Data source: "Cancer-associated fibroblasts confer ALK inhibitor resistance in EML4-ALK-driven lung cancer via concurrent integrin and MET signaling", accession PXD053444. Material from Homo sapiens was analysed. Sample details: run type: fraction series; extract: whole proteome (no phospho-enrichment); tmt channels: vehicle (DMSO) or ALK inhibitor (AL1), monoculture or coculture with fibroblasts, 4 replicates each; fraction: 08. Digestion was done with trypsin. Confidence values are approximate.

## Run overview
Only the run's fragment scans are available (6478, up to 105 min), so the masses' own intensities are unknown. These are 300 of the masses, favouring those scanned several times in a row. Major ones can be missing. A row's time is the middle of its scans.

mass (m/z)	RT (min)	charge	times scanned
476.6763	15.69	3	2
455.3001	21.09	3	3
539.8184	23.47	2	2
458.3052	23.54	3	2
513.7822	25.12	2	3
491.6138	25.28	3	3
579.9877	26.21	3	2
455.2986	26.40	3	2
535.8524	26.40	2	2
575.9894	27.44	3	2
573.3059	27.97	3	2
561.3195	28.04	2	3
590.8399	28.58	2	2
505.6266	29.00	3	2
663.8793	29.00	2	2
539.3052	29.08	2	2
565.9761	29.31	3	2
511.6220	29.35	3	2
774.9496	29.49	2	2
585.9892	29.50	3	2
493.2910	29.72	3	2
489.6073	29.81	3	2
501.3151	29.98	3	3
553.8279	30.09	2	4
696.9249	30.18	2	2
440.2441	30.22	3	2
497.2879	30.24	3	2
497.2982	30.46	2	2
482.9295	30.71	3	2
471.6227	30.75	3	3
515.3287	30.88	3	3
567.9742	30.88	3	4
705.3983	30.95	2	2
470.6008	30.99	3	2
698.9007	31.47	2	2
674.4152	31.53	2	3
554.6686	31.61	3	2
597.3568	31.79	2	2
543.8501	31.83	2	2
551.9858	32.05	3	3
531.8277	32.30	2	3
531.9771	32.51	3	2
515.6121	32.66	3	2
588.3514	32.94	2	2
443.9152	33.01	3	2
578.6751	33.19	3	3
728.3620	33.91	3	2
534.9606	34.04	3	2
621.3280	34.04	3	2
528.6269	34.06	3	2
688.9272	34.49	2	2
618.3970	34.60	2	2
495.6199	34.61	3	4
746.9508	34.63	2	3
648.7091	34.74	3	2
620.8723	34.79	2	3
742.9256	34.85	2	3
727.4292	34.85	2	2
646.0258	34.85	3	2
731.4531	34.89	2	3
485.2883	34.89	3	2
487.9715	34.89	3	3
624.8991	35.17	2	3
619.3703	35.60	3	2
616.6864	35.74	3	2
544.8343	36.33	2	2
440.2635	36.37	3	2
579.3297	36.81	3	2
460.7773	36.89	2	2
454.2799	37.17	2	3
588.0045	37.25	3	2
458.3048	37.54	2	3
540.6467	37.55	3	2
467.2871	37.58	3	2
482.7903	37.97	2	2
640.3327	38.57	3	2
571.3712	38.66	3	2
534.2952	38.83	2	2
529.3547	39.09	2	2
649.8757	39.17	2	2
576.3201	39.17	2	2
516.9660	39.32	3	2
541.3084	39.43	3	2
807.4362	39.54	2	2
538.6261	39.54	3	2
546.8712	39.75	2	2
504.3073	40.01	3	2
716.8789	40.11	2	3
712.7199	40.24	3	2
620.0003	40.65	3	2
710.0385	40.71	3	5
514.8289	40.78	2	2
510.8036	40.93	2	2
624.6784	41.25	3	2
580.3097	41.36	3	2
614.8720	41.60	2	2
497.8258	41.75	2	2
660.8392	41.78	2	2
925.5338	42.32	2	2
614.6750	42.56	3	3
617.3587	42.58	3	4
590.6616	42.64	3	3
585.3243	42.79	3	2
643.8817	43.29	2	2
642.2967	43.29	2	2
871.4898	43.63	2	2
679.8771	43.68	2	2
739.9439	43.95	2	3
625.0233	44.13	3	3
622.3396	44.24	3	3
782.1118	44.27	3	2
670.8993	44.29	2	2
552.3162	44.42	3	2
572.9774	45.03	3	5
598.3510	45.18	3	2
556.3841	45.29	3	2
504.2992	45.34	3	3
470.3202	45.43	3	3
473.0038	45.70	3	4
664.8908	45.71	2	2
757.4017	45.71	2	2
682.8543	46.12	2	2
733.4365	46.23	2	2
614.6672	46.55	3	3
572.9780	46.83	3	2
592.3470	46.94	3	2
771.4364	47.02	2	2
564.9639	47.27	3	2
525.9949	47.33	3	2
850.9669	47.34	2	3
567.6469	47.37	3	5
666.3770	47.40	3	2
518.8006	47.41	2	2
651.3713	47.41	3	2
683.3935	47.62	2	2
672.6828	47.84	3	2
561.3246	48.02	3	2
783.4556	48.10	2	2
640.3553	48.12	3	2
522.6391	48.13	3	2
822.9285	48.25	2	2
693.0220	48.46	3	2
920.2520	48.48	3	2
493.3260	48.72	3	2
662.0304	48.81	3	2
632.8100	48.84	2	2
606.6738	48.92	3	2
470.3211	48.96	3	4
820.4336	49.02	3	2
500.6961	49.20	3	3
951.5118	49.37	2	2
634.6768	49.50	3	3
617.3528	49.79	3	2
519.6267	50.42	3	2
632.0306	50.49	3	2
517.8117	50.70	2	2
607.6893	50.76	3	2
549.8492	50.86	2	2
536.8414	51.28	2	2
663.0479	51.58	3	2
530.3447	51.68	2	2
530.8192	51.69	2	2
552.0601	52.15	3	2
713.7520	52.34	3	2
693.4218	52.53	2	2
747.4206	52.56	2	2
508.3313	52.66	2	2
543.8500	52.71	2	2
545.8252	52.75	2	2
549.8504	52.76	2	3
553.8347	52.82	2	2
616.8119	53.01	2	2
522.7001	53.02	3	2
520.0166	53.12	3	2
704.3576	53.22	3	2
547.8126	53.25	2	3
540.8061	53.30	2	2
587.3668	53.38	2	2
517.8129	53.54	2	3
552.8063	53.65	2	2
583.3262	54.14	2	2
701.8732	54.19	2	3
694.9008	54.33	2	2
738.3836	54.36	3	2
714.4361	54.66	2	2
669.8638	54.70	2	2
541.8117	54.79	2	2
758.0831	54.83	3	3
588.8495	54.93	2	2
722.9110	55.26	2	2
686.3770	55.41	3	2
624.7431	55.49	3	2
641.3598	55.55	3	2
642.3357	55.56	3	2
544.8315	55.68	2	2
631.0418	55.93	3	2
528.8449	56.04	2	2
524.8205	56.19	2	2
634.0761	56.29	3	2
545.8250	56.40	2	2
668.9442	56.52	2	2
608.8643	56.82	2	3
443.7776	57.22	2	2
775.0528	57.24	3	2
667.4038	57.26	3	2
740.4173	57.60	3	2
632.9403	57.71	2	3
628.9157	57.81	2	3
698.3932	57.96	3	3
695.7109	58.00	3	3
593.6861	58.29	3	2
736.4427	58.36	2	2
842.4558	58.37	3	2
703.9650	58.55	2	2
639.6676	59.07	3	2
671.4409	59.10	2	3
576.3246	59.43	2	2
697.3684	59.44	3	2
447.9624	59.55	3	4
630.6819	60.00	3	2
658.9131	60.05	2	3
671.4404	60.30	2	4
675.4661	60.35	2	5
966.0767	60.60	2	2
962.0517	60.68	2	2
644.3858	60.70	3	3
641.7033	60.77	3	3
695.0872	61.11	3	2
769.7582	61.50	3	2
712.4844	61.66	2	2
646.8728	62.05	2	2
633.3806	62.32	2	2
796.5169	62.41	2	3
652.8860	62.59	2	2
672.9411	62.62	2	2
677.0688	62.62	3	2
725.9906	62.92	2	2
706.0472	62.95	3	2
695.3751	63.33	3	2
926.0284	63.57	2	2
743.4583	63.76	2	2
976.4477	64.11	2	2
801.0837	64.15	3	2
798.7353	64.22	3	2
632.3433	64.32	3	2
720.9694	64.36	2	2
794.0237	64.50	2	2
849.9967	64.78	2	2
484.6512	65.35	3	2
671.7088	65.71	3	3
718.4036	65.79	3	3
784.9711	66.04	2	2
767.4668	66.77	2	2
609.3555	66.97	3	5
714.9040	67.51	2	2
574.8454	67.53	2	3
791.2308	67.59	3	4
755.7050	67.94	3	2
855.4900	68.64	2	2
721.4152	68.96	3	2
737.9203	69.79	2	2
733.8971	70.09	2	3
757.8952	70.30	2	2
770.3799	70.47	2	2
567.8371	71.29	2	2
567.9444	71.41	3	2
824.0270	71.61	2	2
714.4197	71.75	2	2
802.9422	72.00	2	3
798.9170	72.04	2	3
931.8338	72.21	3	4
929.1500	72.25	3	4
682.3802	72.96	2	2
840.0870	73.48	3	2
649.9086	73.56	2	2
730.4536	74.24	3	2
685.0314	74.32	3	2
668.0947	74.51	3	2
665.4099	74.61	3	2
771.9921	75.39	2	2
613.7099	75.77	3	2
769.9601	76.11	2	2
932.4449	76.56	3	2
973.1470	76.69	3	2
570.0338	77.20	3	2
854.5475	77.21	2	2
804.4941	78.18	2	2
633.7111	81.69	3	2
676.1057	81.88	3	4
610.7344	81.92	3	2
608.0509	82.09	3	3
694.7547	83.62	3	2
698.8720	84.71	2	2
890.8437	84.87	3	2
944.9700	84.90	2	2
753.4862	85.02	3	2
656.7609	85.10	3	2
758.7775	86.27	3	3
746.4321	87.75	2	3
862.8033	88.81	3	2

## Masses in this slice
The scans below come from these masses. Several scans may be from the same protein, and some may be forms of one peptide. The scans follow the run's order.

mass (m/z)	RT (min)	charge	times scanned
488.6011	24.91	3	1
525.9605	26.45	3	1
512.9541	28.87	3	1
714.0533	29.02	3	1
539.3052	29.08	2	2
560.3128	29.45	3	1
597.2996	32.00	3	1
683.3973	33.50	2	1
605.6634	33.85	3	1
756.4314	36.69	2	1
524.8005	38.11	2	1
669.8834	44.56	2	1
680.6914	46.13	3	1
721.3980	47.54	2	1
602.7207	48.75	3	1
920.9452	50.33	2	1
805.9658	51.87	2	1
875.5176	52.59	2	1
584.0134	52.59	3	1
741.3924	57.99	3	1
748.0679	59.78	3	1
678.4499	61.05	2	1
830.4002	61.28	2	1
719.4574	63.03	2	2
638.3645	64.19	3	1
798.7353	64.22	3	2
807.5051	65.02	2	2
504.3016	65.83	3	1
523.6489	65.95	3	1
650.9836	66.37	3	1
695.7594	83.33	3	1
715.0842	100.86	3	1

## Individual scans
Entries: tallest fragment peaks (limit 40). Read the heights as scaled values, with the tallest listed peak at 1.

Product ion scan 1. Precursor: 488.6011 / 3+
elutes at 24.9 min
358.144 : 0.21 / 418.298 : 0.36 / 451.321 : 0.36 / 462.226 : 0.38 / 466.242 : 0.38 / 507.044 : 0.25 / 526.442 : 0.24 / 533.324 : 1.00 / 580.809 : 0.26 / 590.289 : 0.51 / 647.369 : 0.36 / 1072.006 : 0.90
Peak annotations:
m/z 462.23: y(4)
m/z 590.29: y(5) +Q
m/z 466.24: y(8)^2 +NAR
m/z 418.30: b(1) +(+304.21)-L
m/z 533.32: b(2) +D
m/z 647.37: b(3) +N
Proposed sequence: (+304.21)-LDNARQSAER (0.99)

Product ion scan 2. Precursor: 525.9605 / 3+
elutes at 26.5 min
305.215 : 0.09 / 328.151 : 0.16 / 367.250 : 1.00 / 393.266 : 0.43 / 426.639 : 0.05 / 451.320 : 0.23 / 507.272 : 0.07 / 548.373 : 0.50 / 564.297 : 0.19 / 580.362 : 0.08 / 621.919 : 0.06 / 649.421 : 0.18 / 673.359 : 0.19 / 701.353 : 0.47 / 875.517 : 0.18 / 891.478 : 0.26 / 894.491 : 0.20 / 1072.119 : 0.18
Peak annotations:
m/z 451.32: y(1) +K(+304.21)
m/z 548.37: y(2) +P
m/z 649.42: y(3) +T
m/z 875.52: y(5) +PE
m/z 507.27: b(2) +(+304.21)-SD
m/z 564.30: b(3) +G
m/z 701.35: b(4) +H
m/z 673.36: a(4)
m/z 328.15: internal PET
m/z 305.22: whole tag
Proposed sequence: (+304.21)-SDGHPETPK(+304.21) (0.99)

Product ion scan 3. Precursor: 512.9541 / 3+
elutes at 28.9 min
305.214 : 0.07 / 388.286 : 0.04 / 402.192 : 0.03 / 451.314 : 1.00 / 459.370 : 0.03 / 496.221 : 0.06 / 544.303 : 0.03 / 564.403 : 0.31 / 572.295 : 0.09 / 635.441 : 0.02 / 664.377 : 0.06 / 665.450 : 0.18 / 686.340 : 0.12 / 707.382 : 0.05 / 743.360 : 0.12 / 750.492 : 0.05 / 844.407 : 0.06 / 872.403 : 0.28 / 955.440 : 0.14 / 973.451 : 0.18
Peak annotations:
m/z 564.40: y(2) +LK(+304.21)
m/z 665.45: y(3) +T
m/z 402.19: b(3) +MNR
m/z 572.30: b(5) +AV
m/z 686.34: b(6) +N
m/z 743.36: b(7) +G
m/z 872.40: b(8) +E
m/z 973.45: b(9) +T
m/z 955.44: b(9)-H2O
m/z 544.30: a(5)
m/z 844.41: a(8)
m/z 305.21: whole tag
Proposed sequence: MNRAVNGETLK(+304.21) (0.99)

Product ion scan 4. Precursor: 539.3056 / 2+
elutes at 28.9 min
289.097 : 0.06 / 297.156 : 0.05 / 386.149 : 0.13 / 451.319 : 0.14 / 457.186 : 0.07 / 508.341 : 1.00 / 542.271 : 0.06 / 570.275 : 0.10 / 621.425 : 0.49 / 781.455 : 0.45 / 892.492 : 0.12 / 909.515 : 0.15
Peak annotations:
m/z 451.32: y(1) +K(+304.21)
m/z 508.34: y(2) +G
m/z 621.43: y(3) +L
m/z 781.46: y(4) +C(+57.02)
m/z 909.52: y(5) +Q
m/z 297.16: b(3) +APQ
m/z 457.19: b(4) +C(+57.02)
m/z 570.28: b(5) +L
m/z 892.49: y(5)-NH3
m/z 289.10: internal QC(+57.02)
m/z 386.15: internal PQC(+57.02)
Proposed sequence: APQC(+57.02)LGK(+304.21) (0.99)

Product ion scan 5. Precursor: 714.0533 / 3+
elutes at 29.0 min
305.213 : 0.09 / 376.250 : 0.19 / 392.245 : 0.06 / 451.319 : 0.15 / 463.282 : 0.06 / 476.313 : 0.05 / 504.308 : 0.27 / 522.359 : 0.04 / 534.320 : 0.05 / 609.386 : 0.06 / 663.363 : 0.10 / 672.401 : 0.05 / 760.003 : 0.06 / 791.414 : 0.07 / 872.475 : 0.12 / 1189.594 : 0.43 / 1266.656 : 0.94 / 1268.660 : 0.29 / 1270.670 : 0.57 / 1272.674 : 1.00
Peak annotations:
m/z 451.32: y(1) +K(+304.21)
m/z 522.36: y(2) +A
m/z 609.39: y(3) +S
m/z 1268.66: y(9)
m/z 376.25: b(1) +(+304.21)-A
m/z 504.31: b(2) +Q
m/z 672.40: b(4) +PA
m/z 872.48: b(6) +AE
m/z 1189.59: b(9) +TTD
m/z 476.31: a(2)
m/z 305.21: whole tag
Proposed sequence: (+304.21)-AQPAAETTDGERSAK(+304.21) (0.99)

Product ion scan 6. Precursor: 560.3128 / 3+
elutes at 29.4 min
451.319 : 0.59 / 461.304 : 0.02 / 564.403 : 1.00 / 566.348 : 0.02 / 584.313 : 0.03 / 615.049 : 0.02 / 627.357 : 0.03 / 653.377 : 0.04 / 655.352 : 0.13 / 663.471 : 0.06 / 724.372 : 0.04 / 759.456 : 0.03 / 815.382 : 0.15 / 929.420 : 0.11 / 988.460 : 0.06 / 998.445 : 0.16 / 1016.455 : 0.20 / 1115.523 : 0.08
Peak annotations:
m/z 451.32: y(1) +K(+304.21)
m/z 564.40: y(2) +I
m/z 663.47: y(3) +V
m/z 584.31: b(5)
m/z 655.35: b(6) +A
m/z 815.38: b(7) +C(+57.02)
m/z 929.42: b(8) +N
m/z 1016.46: b(9) +S
m/z 1115.52: b(10) +V
m/z 998.45: b(9)-H2O
m/z 627.36: a(6)
m/z 988.46: a(9)
Proposed sequence: IERANAC(+57.02)NSVIK(+304.21) (0.99)

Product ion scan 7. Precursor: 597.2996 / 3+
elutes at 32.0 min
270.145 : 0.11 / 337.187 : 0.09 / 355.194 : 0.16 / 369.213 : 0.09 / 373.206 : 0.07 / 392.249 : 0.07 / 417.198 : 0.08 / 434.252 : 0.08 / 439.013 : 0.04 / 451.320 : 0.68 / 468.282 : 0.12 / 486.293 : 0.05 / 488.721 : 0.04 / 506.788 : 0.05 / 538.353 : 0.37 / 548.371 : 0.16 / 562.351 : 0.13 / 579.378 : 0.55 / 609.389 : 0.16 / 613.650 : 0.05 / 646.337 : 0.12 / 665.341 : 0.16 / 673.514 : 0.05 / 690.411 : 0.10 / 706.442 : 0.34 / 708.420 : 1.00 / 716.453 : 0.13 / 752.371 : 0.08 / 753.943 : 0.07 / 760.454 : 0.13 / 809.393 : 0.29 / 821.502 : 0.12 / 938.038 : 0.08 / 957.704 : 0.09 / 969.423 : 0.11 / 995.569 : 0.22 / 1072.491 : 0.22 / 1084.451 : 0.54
Peak annotations:
m/z 451.32: y(1) +K(+304.21)
m/z 538.35: y(2) +S
m/z 609.39: y(3) +A
m/z 706.44: y(4) +P
m/z 392.25: b(1) +(+304.21)-S
m/z 665.34: b(4) +ASD
m/z 752.37: b(5) +S
m/z 809.39: b(6) +G
m/z 969.42: b(7) +C(+57.02)
m/z 1084.45: b(8) +D
Proposed sequence: (+304.21)-SASDSGC(+57.02)DPASK(+304.21) (0.99)

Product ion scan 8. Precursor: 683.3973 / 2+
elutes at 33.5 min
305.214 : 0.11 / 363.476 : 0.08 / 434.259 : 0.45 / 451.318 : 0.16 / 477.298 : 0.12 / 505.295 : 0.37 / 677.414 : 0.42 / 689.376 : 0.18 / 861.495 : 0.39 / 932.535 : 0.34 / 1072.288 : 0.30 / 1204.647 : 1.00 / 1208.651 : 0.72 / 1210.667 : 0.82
Peak annotations:
m/z 451.32: y(1) +K(+304.21)
m/z 677.41: y(3) +PE
m/z 861.50: y(5) +PS
m/z 932.54: y(6) +A
m/z 434.26: b(1) +(+304.21)-E
m/z 505.30: b(2) +A
m/z 689.38: b(4) +PS
m/z 477.30: a(2)
m/z 305.21: whole tag
Proposed sequence: (+304.21)-EAPSPEK(+304.21) (0.98)

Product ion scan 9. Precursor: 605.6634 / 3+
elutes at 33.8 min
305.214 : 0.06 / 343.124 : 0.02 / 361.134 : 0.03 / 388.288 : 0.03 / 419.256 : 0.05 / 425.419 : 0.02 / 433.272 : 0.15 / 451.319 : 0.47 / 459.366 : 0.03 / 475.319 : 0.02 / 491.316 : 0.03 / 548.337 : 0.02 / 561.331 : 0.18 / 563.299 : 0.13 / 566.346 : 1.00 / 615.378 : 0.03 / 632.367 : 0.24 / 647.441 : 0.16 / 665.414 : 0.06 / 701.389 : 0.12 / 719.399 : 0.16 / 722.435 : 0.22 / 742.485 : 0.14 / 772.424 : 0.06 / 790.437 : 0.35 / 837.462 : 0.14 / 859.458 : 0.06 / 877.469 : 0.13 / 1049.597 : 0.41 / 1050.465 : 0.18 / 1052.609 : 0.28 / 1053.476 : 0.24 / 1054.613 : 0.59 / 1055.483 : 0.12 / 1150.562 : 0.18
Peak annotations:
m/z 451.32: y(1) +K(+304.21)
m/z 566.35: y(2) +D
m/z 665.41: y(3) +V
m/z 722.44: y(4) +G
m/z 837.46: y(5) +D
m/z 433.27: b(1) +(+304.21)-Q
m/z 561.33: b(2) +Q
m/z 632.37: b(3) +A
m/z 719.40: b(4) +S
m/z 790.44: b(5) +A
m/z 877.47: b(6) +S
m/z 1150.56: b(9) +TDG
m/z 548.34: y(2)-H2O
m/z 701.39: b(4)-H2O
m/z 772.42: b(5)-H2O
m/z 859.46: b(6)-H2O
m/z 361.13: internal STDG
m/z 305.21: whole tag
Proposed sequence: (+304.21)-QQASASTDGVDK(+304.21) (0.99)

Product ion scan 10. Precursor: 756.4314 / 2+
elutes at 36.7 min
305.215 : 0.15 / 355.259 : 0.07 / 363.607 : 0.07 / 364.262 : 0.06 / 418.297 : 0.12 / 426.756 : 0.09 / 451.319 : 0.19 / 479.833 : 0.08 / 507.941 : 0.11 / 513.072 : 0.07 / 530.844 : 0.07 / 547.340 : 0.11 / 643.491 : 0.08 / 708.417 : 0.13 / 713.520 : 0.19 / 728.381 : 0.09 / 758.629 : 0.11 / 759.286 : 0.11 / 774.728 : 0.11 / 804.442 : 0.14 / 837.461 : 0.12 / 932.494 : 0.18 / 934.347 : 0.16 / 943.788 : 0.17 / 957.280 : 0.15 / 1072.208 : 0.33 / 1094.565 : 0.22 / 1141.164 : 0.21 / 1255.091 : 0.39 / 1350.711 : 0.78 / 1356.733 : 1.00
Peak annotations:
m/z 451.32: y(1) +K(+304.21)
m/z 708.42: y(3) +QE
m/z 837.46: y(4) +E
m/z 1094.57: y(6) +EQ
m/z 418.30: b(1) +(+304.21)-L
m/z 547.34: b(2) +E
m/z 804.44: b(4) +QE
m/z 932.49: b(5) +Q
m/z 305.22: whole tag
Proposed sequence: (+304.21)-LEQEQEK(+304.21) (0.99)

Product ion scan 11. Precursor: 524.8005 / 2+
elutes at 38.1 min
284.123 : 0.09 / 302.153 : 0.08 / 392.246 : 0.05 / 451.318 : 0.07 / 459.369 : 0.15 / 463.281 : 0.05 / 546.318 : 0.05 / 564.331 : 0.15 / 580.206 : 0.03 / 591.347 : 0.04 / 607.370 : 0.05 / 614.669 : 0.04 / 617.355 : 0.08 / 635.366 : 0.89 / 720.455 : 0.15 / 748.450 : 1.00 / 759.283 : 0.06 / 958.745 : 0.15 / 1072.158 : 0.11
Peak annotations:
m/z 392.25: b(1) +(+304.21)-S
m/z 463.28: b(2) +A
m/z 564.33: b(3) +T
m/z 635.37: b(4) +A
m/z 748.45: b(5) +I
m/z 284.12: y(3)-NH3
m/z 546.32: b(3)-H2O
m/z 617.36: b(4)-H2O
m/z 607.37: a(4)
m/z 720.46: a(5)
Proposed sequence: (+304.21)-SATAIPAN (0.99)

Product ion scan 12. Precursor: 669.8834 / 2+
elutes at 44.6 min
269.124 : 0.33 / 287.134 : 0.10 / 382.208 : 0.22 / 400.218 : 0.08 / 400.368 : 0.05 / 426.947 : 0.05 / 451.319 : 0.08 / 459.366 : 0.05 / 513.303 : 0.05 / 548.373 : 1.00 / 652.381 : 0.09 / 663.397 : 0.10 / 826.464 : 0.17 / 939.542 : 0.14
Peak annotations:
m/z 451.32: y(1) +K(+304.21)
m/z 548.37: y(2) +P
m/z 663.40: y(3) +D
m/z 826.46: y(4) +Y
m/z 939.54: y(5) +I
m/z 287.13: b(3) +NAT
m/z 400.22: b(4) +I
m/z 513.30: b(5) +I
m/z 269.12: b(3)-H2O
m/z 382.21: b(4)-H2O
Proposed sequence: NATIIYDPK(+304.21) (0.99)

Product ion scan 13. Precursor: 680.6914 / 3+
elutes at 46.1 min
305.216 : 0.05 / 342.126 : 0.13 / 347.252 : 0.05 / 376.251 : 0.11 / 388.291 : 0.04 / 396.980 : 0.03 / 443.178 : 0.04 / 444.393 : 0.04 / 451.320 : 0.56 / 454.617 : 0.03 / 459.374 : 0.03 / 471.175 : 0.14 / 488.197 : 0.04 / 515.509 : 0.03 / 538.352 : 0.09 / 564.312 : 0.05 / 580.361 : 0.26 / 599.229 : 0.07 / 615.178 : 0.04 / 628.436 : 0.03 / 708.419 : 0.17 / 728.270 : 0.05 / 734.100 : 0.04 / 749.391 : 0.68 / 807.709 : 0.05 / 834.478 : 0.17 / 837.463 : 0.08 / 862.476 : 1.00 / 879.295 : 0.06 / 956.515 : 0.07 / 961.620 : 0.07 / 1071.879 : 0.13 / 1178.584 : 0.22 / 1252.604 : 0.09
Peak annotations:
m/z 451.32: y(1) +K(+304.21)
m/z 580.36: y(2) +E
m/z 708.42: y(3) +Q
m/z 837.46: y(4) +E
m/z 1178.58: y(7) +PDE
m/z 376.25: b(1) +(+304.21)-A
m/z 564.31: b(3) +MG
m/z 749.39: b(5) +QG
m/z 862.48: b(6) +L
m/z 834.48: a(6)
m/z 342.13: internal PDE
m/z 599.23: internal PDEEQ
m/z 728.27: internal PDEEQE
m/z 305.22: whole tag
Proposed sequence: (+304.21)-AMGQGLPDEEQEK(+304.21) (0.99)

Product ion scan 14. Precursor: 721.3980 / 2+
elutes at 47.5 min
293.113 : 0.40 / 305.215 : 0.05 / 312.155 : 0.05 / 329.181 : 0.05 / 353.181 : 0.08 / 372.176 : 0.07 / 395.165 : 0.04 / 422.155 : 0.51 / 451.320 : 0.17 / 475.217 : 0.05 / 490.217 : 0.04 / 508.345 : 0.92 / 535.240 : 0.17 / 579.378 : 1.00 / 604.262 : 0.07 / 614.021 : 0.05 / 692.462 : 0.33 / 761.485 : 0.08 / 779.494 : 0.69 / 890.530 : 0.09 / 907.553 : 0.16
Peak annotations:
m/z 451.32: y(1) +K(+304.21)
m/z 508.35: y(2) +G
m/z 579.38: y(3) +A
m/z 692.46: y(4) +L
m/z 779.49: y(5) +S
m/z 907.55: y(6) +Q
m/z 293.11: b(2) +YE
m/z 422.16: b(3) +E
m/z 535.24: b(4) +L
m/z 761.49: y(5)-H2O
m/z 890.53: y(6)-NH3
m/z 329.18: internal LQS
m/z 372.18: internal EEL
m/z 305.22: whole tag
Proposed sequence: YEELQSLAGK(+304.21) (0.99)

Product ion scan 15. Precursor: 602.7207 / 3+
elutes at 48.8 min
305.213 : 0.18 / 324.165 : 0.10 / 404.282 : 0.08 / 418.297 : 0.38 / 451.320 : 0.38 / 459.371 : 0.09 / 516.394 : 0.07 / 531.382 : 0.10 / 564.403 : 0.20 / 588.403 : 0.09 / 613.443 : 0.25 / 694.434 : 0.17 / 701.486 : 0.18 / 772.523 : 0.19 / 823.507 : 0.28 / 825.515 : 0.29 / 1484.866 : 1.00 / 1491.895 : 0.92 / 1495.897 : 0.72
Peak annotations:
m/z 451.32: y(1) +K(+304.21)
m/z 694.43: y(4) +AAT
m/z 418.30: b(1) +(+304.21)-I
m/z 531.38: b(2) +L
m/z 588.40: b(3) +G
m/z 701.49: b(4) +L
m/z 772.52: b(5) +A
m/z 305.21: whole tag
Proposed sequence: (+304.21)-ILGLAPSRAATK(+304.21) (0.99)

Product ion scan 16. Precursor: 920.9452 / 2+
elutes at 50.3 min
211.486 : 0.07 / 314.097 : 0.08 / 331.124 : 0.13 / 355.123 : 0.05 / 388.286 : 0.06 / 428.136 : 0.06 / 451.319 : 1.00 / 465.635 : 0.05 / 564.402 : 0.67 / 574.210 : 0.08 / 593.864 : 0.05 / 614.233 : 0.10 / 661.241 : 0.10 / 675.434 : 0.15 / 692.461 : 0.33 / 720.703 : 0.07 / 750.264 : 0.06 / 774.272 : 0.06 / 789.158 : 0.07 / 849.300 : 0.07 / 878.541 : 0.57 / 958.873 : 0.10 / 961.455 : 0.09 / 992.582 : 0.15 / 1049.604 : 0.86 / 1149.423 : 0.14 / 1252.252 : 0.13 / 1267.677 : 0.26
Peak annotations:
m/z 451.32: y(1) +K(+304.21)
m/z 564.40: y(2) +I
m/z 692.46: y(3) +Q
m/z 878.54: y(4) +W
m/z 992.58: y(5) +N
m/z 1049.60: y(6) +G
m/z 1267.68: y(8) +SM
m/z 331.12: b(3) +SNE
m/z 574.21: b(5) +DQ
m/z 661.24: b(6) +S
m/z 849.30: b(8) +MG
m/z 1149.42: b(10) +NW
m/z 675.43: y(3)-NH3
m/z 314.10: b(3)-NH3
m/z 428.14: b(4)-H2O
m/z 774.27: b(7)-H2O
Proposed sequence: SNEDQSMGNWQIK(+304.21) (0.99)

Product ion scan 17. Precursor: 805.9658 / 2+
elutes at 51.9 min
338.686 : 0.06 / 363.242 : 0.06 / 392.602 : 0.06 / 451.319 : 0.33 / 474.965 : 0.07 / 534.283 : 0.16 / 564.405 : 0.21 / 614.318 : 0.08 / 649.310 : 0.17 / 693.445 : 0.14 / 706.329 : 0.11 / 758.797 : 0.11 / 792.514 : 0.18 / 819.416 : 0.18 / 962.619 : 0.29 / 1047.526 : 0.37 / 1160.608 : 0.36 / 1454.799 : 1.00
Peak annotations:
m/z 451.32: y(1) +K(+304.21)
m/z 564.41: y(2) +L
m/z 693.45: y(3) +E
m/z 962.62: y(5) +IR
m/z 534.28: b(2) +(+304.21)-DN
m/z 649.31: b(3) +D
m/z 1047.53: b(6) +IRE
m/z 1160.61: b(7) +L
Proposed sequence: (+304.21)-DNDIRELK(+304.21) (0.50); none of these (0.50)

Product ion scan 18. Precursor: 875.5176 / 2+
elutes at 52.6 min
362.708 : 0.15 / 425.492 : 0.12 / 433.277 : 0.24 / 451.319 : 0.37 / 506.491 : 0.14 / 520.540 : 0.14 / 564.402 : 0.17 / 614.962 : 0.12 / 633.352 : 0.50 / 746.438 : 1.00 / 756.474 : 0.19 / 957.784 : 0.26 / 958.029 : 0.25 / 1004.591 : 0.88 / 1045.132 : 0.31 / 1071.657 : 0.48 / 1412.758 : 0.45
Peak annotations:
m/z 451.32: y(1) +K(+304.21)
m/z 564.40: y(2) +I
m/z 1004.59: y(6)
m/z 433.28: b(1) +(+304.21)-Q
m/z 633.35: b(3) +EA
m/z 746.44: b(4) +I
Proposed sequence: (+304.21)-QEAIPDEVIK(+304.21) (0.99)

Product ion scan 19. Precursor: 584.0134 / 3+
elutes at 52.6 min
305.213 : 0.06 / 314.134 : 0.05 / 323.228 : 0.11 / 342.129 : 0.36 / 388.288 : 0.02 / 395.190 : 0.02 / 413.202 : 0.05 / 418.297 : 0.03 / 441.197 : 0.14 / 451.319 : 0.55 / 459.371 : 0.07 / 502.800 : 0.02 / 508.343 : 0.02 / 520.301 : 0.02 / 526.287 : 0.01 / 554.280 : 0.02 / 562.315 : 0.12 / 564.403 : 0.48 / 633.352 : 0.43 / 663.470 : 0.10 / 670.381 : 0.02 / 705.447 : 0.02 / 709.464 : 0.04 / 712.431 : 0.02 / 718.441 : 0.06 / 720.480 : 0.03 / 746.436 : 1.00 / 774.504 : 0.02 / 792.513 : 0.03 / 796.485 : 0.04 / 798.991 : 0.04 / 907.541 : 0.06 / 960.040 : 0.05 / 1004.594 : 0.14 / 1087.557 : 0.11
The same neutral mass as scan 18, at another charge and at about the same time. Recurring here: scan 18's b(3), b(4), y(1), y(2) and y(6).
Peak annotations:
m/z 451.32: y(1) +K(+304.21)
m/z 564.40: y(2) +I
m/z 663.47: y(3) +V
m/z 792.51: y(4) +E
m/z 907.54: y(5) +D
m/z 1004.59: y(6) +P
m/z 502.80: y(6)^2
m/z 562.32: b(2) +(+304.21)-QE
m/z 633.35: b(3) +A
m/z 746.44: b(4) +I
m/z 1087.56: b(7) +PDE
m/z 774.50: y(4)-H2O
m/z 718.44: a(4)
m/z 342.13: internal PDE
m/z 441.20: internal PDEV
m/z 554.28: internal PDEVI
m/z 305.21: whole tag
Proposed sequence: (+304.21)-QEAIPDEVIK(+304.21) (0.99)

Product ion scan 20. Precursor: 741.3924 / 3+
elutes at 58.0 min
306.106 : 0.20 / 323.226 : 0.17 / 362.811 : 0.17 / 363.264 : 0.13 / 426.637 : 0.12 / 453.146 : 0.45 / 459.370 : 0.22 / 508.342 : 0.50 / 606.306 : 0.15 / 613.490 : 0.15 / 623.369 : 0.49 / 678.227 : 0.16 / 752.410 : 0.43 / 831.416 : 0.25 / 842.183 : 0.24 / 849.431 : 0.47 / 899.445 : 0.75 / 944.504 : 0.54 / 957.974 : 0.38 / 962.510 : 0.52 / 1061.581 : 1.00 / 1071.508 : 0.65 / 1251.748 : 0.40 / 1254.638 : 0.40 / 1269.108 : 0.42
Peak annotations:
m/z 508.34: y(2) +GK(+304.21)
m/z 623.37: y(3) +D
m/z 752.41: y(4) +E
m/z 899.45: y(5) +M(+15.99)
m/z 606.31: b(3) +(+304.21)-EGD
m/z 849.43: b(6) +VGS
m/z 962.51: b(7) +L
m/z 1061.58: b(8) +V
m/z 831.42: b(6)-H2O
m/z 944.50: b(7)-H2O
Proposed sequence: (+304.21)-EGDVGSLVYVM(+15.99)EDGK(+304.21) (0.90)

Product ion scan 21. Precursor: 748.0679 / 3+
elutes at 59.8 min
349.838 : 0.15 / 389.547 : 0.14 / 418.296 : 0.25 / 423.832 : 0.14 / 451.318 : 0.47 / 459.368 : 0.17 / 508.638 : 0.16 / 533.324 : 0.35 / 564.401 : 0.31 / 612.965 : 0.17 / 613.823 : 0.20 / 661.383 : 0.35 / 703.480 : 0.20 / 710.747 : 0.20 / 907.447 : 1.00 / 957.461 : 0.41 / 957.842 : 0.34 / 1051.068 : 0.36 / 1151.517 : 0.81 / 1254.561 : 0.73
Peak annotations:
m/z 451.32: y(1) +K(+304.21)
m/z 564.40: y(2) +L
m/z 418.30: b(1) +(+304.21)-L
m/z 533.32: b(2) +D
m/z 661.38: b(3) +Q
m/z 907.45: b(5) +MD
m/z 1151.52: b(7) +ED
m/z 703.48: y(3)-NH3
Proposed sequence: (+304.21)-LDQMDEDELERLK(+304.21) (0.99)

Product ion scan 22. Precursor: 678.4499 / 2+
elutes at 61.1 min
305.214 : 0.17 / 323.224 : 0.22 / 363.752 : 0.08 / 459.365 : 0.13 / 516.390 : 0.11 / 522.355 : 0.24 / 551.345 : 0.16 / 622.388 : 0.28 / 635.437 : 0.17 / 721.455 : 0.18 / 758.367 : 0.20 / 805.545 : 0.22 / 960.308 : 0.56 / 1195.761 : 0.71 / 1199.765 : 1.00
Peak annotations:
m/z 522.36: y(2) +AK(+304.21)
m/z 635.44: y(3) +L
m/z 805.55: y(5) +AV
m/z 551.35: b(2) +(+304.21)-FV
m/z 622.39: b(3) +A
m/z 721.46: b(4) +V
m/z 305.21: whole tag
Proposed sequence: (+304.21)-FVAVLAK(+304.21) (0.98)

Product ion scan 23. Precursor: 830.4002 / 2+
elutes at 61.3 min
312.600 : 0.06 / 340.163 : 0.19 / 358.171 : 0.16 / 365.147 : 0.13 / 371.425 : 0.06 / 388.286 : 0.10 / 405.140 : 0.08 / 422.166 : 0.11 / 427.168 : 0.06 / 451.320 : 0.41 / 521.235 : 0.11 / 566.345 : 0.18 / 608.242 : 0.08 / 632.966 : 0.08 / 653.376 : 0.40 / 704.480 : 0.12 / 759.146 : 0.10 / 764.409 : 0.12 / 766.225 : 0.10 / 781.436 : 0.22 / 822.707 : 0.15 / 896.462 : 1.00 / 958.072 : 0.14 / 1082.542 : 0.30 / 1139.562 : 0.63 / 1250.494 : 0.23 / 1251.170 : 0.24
Peak annotations:
m/z 451.32: y(1) +K(+304.21)
m/z 566.35: y(2) +D
m/z 653.38: y(3) +S
m/z 781.44: y(4) +Q
m/z 896.46: y(5) +D
m/z 764.41: y(4)-NH3
Proposed sequence: (+304.21)-DNDDDQSDK(+304.21) (0.99)

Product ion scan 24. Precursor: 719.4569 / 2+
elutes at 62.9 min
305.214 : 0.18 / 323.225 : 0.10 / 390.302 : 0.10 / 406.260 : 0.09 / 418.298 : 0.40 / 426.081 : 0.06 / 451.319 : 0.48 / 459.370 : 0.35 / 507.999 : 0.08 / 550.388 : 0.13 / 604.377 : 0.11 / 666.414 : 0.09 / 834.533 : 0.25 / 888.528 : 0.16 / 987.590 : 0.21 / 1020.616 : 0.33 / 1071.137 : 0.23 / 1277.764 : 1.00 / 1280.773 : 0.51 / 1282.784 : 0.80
Peak annotations:
m/z 451.32: y(1) +K(+304.21)
m/z 550.39: y(2) +V
m/z 834.53: y(5) +NGL
m/z 1020.62: y(6) +W
m/z 418.30: b(1) +(+304.21)-L
m/z 604.38: b(2) +W
m/z 888.53: b(5) +NGL
m/z 987.59: b(6) +V
m/z 390.30: a(1)
m/z 305.21: whole tag
Proposed sequence: (+304.21)-LWNGLVK(+304.21) (0.95)

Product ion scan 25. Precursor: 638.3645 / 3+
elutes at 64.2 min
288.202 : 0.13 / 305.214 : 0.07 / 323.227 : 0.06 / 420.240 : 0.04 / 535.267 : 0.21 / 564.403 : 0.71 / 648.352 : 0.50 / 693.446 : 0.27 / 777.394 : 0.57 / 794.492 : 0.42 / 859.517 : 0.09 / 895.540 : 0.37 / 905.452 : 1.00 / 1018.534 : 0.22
Peak annotations:
m/z 564.40: y(2) +IK(+304.21)
m/z 693.45: y(3) +E
m/z 794.49: y(4) +T
m/z 895.54: y(5) +T
m/z 420.24: b(1) +(+304.21)-D
m/z 535.27: b(2) +D
m/z 648.35: b(3) +L
m/z 777.39: b(4) +E
m/z 905.45: b(5) +Q
m/z 1018.53: b(6) +L
m/z 305.21: whole tag
Proposed sequence: (+304.21)-DDLEQLTTEIK(+304.21) (0.99)

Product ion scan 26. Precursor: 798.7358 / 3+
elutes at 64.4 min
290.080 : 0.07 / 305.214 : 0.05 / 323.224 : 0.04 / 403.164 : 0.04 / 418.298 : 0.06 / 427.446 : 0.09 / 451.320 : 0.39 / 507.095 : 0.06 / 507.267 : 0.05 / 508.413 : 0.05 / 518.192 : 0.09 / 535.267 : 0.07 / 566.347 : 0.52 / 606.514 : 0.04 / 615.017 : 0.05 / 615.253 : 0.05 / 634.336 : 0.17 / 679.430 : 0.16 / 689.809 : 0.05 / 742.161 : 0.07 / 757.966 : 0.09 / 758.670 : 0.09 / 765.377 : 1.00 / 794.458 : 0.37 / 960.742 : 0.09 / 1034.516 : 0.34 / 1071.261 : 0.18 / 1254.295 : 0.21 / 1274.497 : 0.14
Peak annotations:
m/z 451.32: y(1) +K(+304.21)
m/z 566.35: y(2) +D
m/z 679.43: y(3) +L
m/z 794.46: y(4) +D
m/z 535.27: b(2) +(+304.21)-DD
m/z 634.34: b(3) +V
m/z 765.38: b(4) +M
m/z 1034.52: b(7) +PAT
m/z 290.08: internal C(+57.02)E
m/z 403.16: internal C(+57.02)EI
m/z 518.19: internal C(+57.02)EID
m/z 305.21: whole tag
Proposed sequence: (+304.21)-DDVMPATYC(+57.02)EIDLDK(+304.21) via the M+1 peak (0.99)

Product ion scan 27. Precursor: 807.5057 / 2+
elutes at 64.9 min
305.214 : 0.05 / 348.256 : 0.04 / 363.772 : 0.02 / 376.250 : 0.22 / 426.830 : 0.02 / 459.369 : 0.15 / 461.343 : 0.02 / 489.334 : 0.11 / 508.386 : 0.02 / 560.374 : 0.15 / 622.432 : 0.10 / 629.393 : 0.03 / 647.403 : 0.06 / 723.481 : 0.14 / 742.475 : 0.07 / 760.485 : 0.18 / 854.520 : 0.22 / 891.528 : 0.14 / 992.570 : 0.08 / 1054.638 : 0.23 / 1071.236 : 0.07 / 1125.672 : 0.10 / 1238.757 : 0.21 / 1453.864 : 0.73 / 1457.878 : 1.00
Peak annotations:
m/z 1054.64: y(6)
m/z 1125.67: y(7) +A
m/z 1238.76: y(8) +L
m/z 376.25: b(1) +(+304.21)-A
m/z 489.33: b(2) +L
m/z 560.37: b(3) +A
m/z 348.26: a(1)
m/z 461.34: a(2)
m/z 305.21: whole tag
Proposed sequence: (+304.21)-ALANVPRHK(+304.21) (0.40); none of these (0.60)

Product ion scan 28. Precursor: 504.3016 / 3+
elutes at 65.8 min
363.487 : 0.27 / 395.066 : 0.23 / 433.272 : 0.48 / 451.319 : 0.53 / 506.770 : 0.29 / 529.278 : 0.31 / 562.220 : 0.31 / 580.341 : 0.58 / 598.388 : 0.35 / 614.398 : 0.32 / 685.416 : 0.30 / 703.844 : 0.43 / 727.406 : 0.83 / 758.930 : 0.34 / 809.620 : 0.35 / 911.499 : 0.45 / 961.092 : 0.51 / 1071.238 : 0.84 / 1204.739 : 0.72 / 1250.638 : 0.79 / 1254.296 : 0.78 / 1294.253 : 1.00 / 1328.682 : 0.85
Peak annotations:
m/z 451.32: y(1) +K(+304.21)
m/z 598.39: y(2) +F
m/z 685.42: y(3) +S
m/z 433.27: b(1) +(+304.21)-Q
m/z 580.34: b(2) +F
m/z 727.41: b(3) +F
Proposed sequence: (+304.21)-QFFVSFK(+304.21) (0.99)

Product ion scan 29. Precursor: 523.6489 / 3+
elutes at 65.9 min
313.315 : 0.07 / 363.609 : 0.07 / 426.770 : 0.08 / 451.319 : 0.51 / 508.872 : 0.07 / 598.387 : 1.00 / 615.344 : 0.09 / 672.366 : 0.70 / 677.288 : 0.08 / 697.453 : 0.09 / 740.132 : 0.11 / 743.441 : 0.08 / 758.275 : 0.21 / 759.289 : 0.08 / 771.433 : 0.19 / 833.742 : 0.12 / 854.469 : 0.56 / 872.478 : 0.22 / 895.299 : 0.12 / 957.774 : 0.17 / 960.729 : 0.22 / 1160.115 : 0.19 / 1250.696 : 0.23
Peak annotations:
m/z 451.32: y(1) +K(+304.21)
m/z 598.39: y(2) +F
m/z 697.45: y(3) +V
m/z 615.34: b(2) +(+304.21)-FY
m/z 672.37: b(3) +G
m/z 771.43: b(4) +V
m/z 872.48: b(5) +T
m/z 854.47: b(5)-H2O
m/z 743.44: a(4)
Proposed sequence: (+304.21)-FYGVTVFK(+304.21) (0.99)

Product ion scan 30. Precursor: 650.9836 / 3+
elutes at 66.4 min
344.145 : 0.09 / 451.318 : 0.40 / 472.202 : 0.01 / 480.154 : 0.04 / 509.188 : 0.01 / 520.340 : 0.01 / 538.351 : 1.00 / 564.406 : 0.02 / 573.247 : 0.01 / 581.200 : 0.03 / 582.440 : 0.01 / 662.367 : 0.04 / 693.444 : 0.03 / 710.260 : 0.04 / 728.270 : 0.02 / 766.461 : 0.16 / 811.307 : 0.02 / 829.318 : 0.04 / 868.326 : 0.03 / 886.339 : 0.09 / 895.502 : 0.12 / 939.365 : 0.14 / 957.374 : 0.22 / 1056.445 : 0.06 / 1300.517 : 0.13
Peak annotations:
m/z 451.32: y(1) +K(+304.21)
m/z 538.35: y(2) +S
m/z 766.46: y(4) +DI
m/z 895.50: y(5) +E
m/z 581.20: b(5)
m/z 728.27: b(6) +F
m/z 829.32: b(7) +T
m/z 886.34: b(8) +G
m/z 957.37: b(9) +A
m/z 1056.45: b(10) +V
m/z 1300.52: b(12) +ED
m/z 520.34: y(2)-H2O
m/z 710.26: b(6)-H2O
m/z 811.31: b(7)-H2O
m/z 868.33: b(8)-H2O
m/z 939.37: b(9)-H2O
m/z 344.15: internal VED
m/z 480.15: internal C(+57.02)GFD
Proposed sequence: TC(+57.02)GFDFTGAVEDISK(+304.21) (0.99)

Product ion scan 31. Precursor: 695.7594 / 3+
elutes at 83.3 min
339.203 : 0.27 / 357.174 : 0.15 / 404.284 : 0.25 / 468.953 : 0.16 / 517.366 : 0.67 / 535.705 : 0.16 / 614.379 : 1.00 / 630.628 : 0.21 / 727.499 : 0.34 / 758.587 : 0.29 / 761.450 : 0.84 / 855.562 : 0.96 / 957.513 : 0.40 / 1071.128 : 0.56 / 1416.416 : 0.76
Peak annotations:
m/z 614.38: y(2) +YK(+304.21)
m/z 761.45: y(3) +F
m/z 404.28: b(1) +(+304.21)-V
m/z 517.37: b(2) +L
m/z 727.50: b(4) +PL
m/z 855.56: b(5) +Q
m/z 339.20: internal PLQ
m/z 357.17: internal LEN
Proposed sequence: (+304.21)-VLPLQLENIFYK(+304.21) (0.99)

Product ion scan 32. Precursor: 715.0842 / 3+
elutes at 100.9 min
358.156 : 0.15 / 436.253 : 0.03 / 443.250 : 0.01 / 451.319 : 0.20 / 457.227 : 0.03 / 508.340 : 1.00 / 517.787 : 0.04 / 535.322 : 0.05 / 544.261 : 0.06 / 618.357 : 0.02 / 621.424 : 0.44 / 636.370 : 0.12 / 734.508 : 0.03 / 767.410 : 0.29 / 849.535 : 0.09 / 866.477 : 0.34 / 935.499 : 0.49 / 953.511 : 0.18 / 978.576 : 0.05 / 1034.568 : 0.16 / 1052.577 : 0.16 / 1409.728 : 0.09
Peak annotations:
m/z 451.32: y(1) +K(+304.21)
m/z 508.34: y(2) +G
m/z 621.42: y(3) +I
m/z 734.51: y(4) +L
m/z 849.54: y(5) +D
m/z 978.58: y(6) +E
m/z 436.25: b(1) +(+304.21)-M
m/z 535.32: b(2) +V
m/z 636.37: b(3) +T
m/z 767.41: b(4) +M
m/z 866.48: b(5) +V
m/z 953.51: b(6) +S
m/z 1052.58: b(7) +V
m/z 1409.73: b(10) +LED
m/z 618.36: b(3)-H2O
m/z 935.50: b(6)-H2O
m/z 1034.57: b(7)-H2O
m/z 457.23: internal VLED
Proposed sequence: (+304.21)-MVTMVSVLEDLIGK(+304.21) (0.99)

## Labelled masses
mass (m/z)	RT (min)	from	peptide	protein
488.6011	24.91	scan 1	(+304.21)-LDNARQSAER	LMNA
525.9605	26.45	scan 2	(+304.21)-SDGHPETPK(+304.21)	NIPBL
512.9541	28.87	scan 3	MNRAVNGETLK(+304.21)	CEP170
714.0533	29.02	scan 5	(+304.21)-AQPAAETTDGERSAK(+304.21)	MYO9B
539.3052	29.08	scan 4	APQC(+57.02)LGK(+304.21)	HNRNPU
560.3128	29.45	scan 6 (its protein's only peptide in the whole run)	IERANAC(+57.02)NSVIK(+304.21)	ATP2A2 (rests on one peptide)
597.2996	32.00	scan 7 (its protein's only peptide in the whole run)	(+304.21)-SASDSGC(+57.02)DPASK(+304.21)	KDM3B (rests on one peptide)
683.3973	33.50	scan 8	(+304.21)-EAPSPEK(+304.21)	MYO9B
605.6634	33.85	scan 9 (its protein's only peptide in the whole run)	(+304.21)-QQASASTDGVDK(+304.21)	ATRX (rests on one peptide)
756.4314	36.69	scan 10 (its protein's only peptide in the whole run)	(+304.21)-LEQEQEK(+304.21)	OSBPL1A (rests on one peptide)
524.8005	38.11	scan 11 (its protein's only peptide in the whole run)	(+304.21)-SATAIPAN	CUSTOS (rests on one peptide)
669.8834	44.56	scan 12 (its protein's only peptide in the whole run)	NATIIYDPK(+304.21)	ATP7A (rests on one peptide)
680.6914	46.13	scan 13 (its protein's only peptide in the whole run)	(+304.21)-AMGQGLPDEEQEK(+304.21)	LAS1L (rests on one peptide)
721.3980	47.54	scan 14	YEELQSLAGK(+304.21)	KRT8 (or a close relative)
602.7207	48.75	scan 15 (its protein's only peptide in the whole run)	(+304.21)-ILGLAPSRAATK(+304.21)	TMCO1 (rests on one peptide)
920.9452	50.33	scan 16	SNEDQSMGNWQIK(+304.21)	LMNA
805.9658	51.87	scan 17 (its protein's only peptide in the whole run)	(+304.21)-DNDIRELK(+304.21) (only a guess)	TCP11L2, if the peptide is right (rests on one peptide)
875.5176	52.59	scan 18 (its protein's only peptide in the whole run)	(+304.21)-QEAIPDEVIK(+304.21)	IDE (rests on one peptide)
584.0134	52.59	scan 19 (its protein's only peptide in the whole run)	(+304.21)-QEAIPDEVIK(+304.21)	IDE (rests on one peptide)
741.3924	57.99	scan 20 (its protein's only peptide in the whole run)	(+304.21)-EGDVGSLVYVM(+15.99)EDGK(+304.21)	PRKG1 (rests on one peptide)
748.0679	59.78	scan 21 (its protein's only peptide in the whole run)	(+304.21)-LDQMDEDELERLK(+304.21)	TXNDC9 (rests on one peptide)
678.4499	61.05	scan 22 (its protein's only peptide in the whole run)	(+304.21)-FVAVLAK(+304.21)	QSOX1 (rests on one peptide)
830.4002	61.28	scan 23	(+304.21)-DNDDDQSDK(+304.21)	CEP170
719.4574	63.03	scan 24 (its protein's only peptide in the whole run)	(+304.21)-LWNGLVK(+304.21)	GALNT7 (rests on one peptide)
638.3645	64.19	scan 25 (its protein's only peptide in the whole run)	(+304.21)-DDLEQLTTEIK(+304.21)	STX3 (rests on one peptide)
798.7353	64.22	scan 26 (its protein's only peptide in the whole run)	(+304.21)-DDVMPATYC(+57.02)EIDLDK(+304.21) via the M+1 peak	TM9SF3 (rests on one peptide)
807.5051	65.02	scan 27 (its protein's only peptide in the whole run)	(+304.21)-ALANVPRHK(+304.21) (only a guess)	TARBP1, if the peptide is right (rests on one peptide)
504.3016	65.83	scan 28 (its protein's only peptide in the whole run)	(+304.21)-QFFVSFK(+304.21)	INHBA (rests on one peptide)
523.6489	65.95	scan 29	(+304.21)-FYGVTVFK(+304.21)	P3H1
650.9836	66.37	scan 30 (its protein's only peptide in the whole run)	TC(+57.02)GFDFTGAVEDISK(+304.21)	GOT2 (rests on one peptide)
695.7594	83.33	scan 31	(+304.21)-VLPLQLENIFYK(+304.21)	DST
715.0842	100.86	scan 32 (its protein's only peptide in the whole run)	(+304.21)-MVTMVSVLEDLIGK(+304.21)	CDK5RAP3 (rests on one peptide)

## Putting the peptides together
- Scans 1 and 16: 2 peptides of Prelamin-A/C (LMNA, P02545). These scans cover residues 271-280 and 458-470 of its 664 residues.
- Scans 3 and 23: 2 peptides of Centrosomal protein of 170 kDa (CEP170, Q5SW79). These scans cover residues 491-499 and 701-711 of its 1584 residues.
- Scans 5 and 8: 2 peptides of Unconventional myosin-IXb (MYO9B, Q13459). These scans cover residues 1119-1125 and 1370-1384 of its 2157 residues.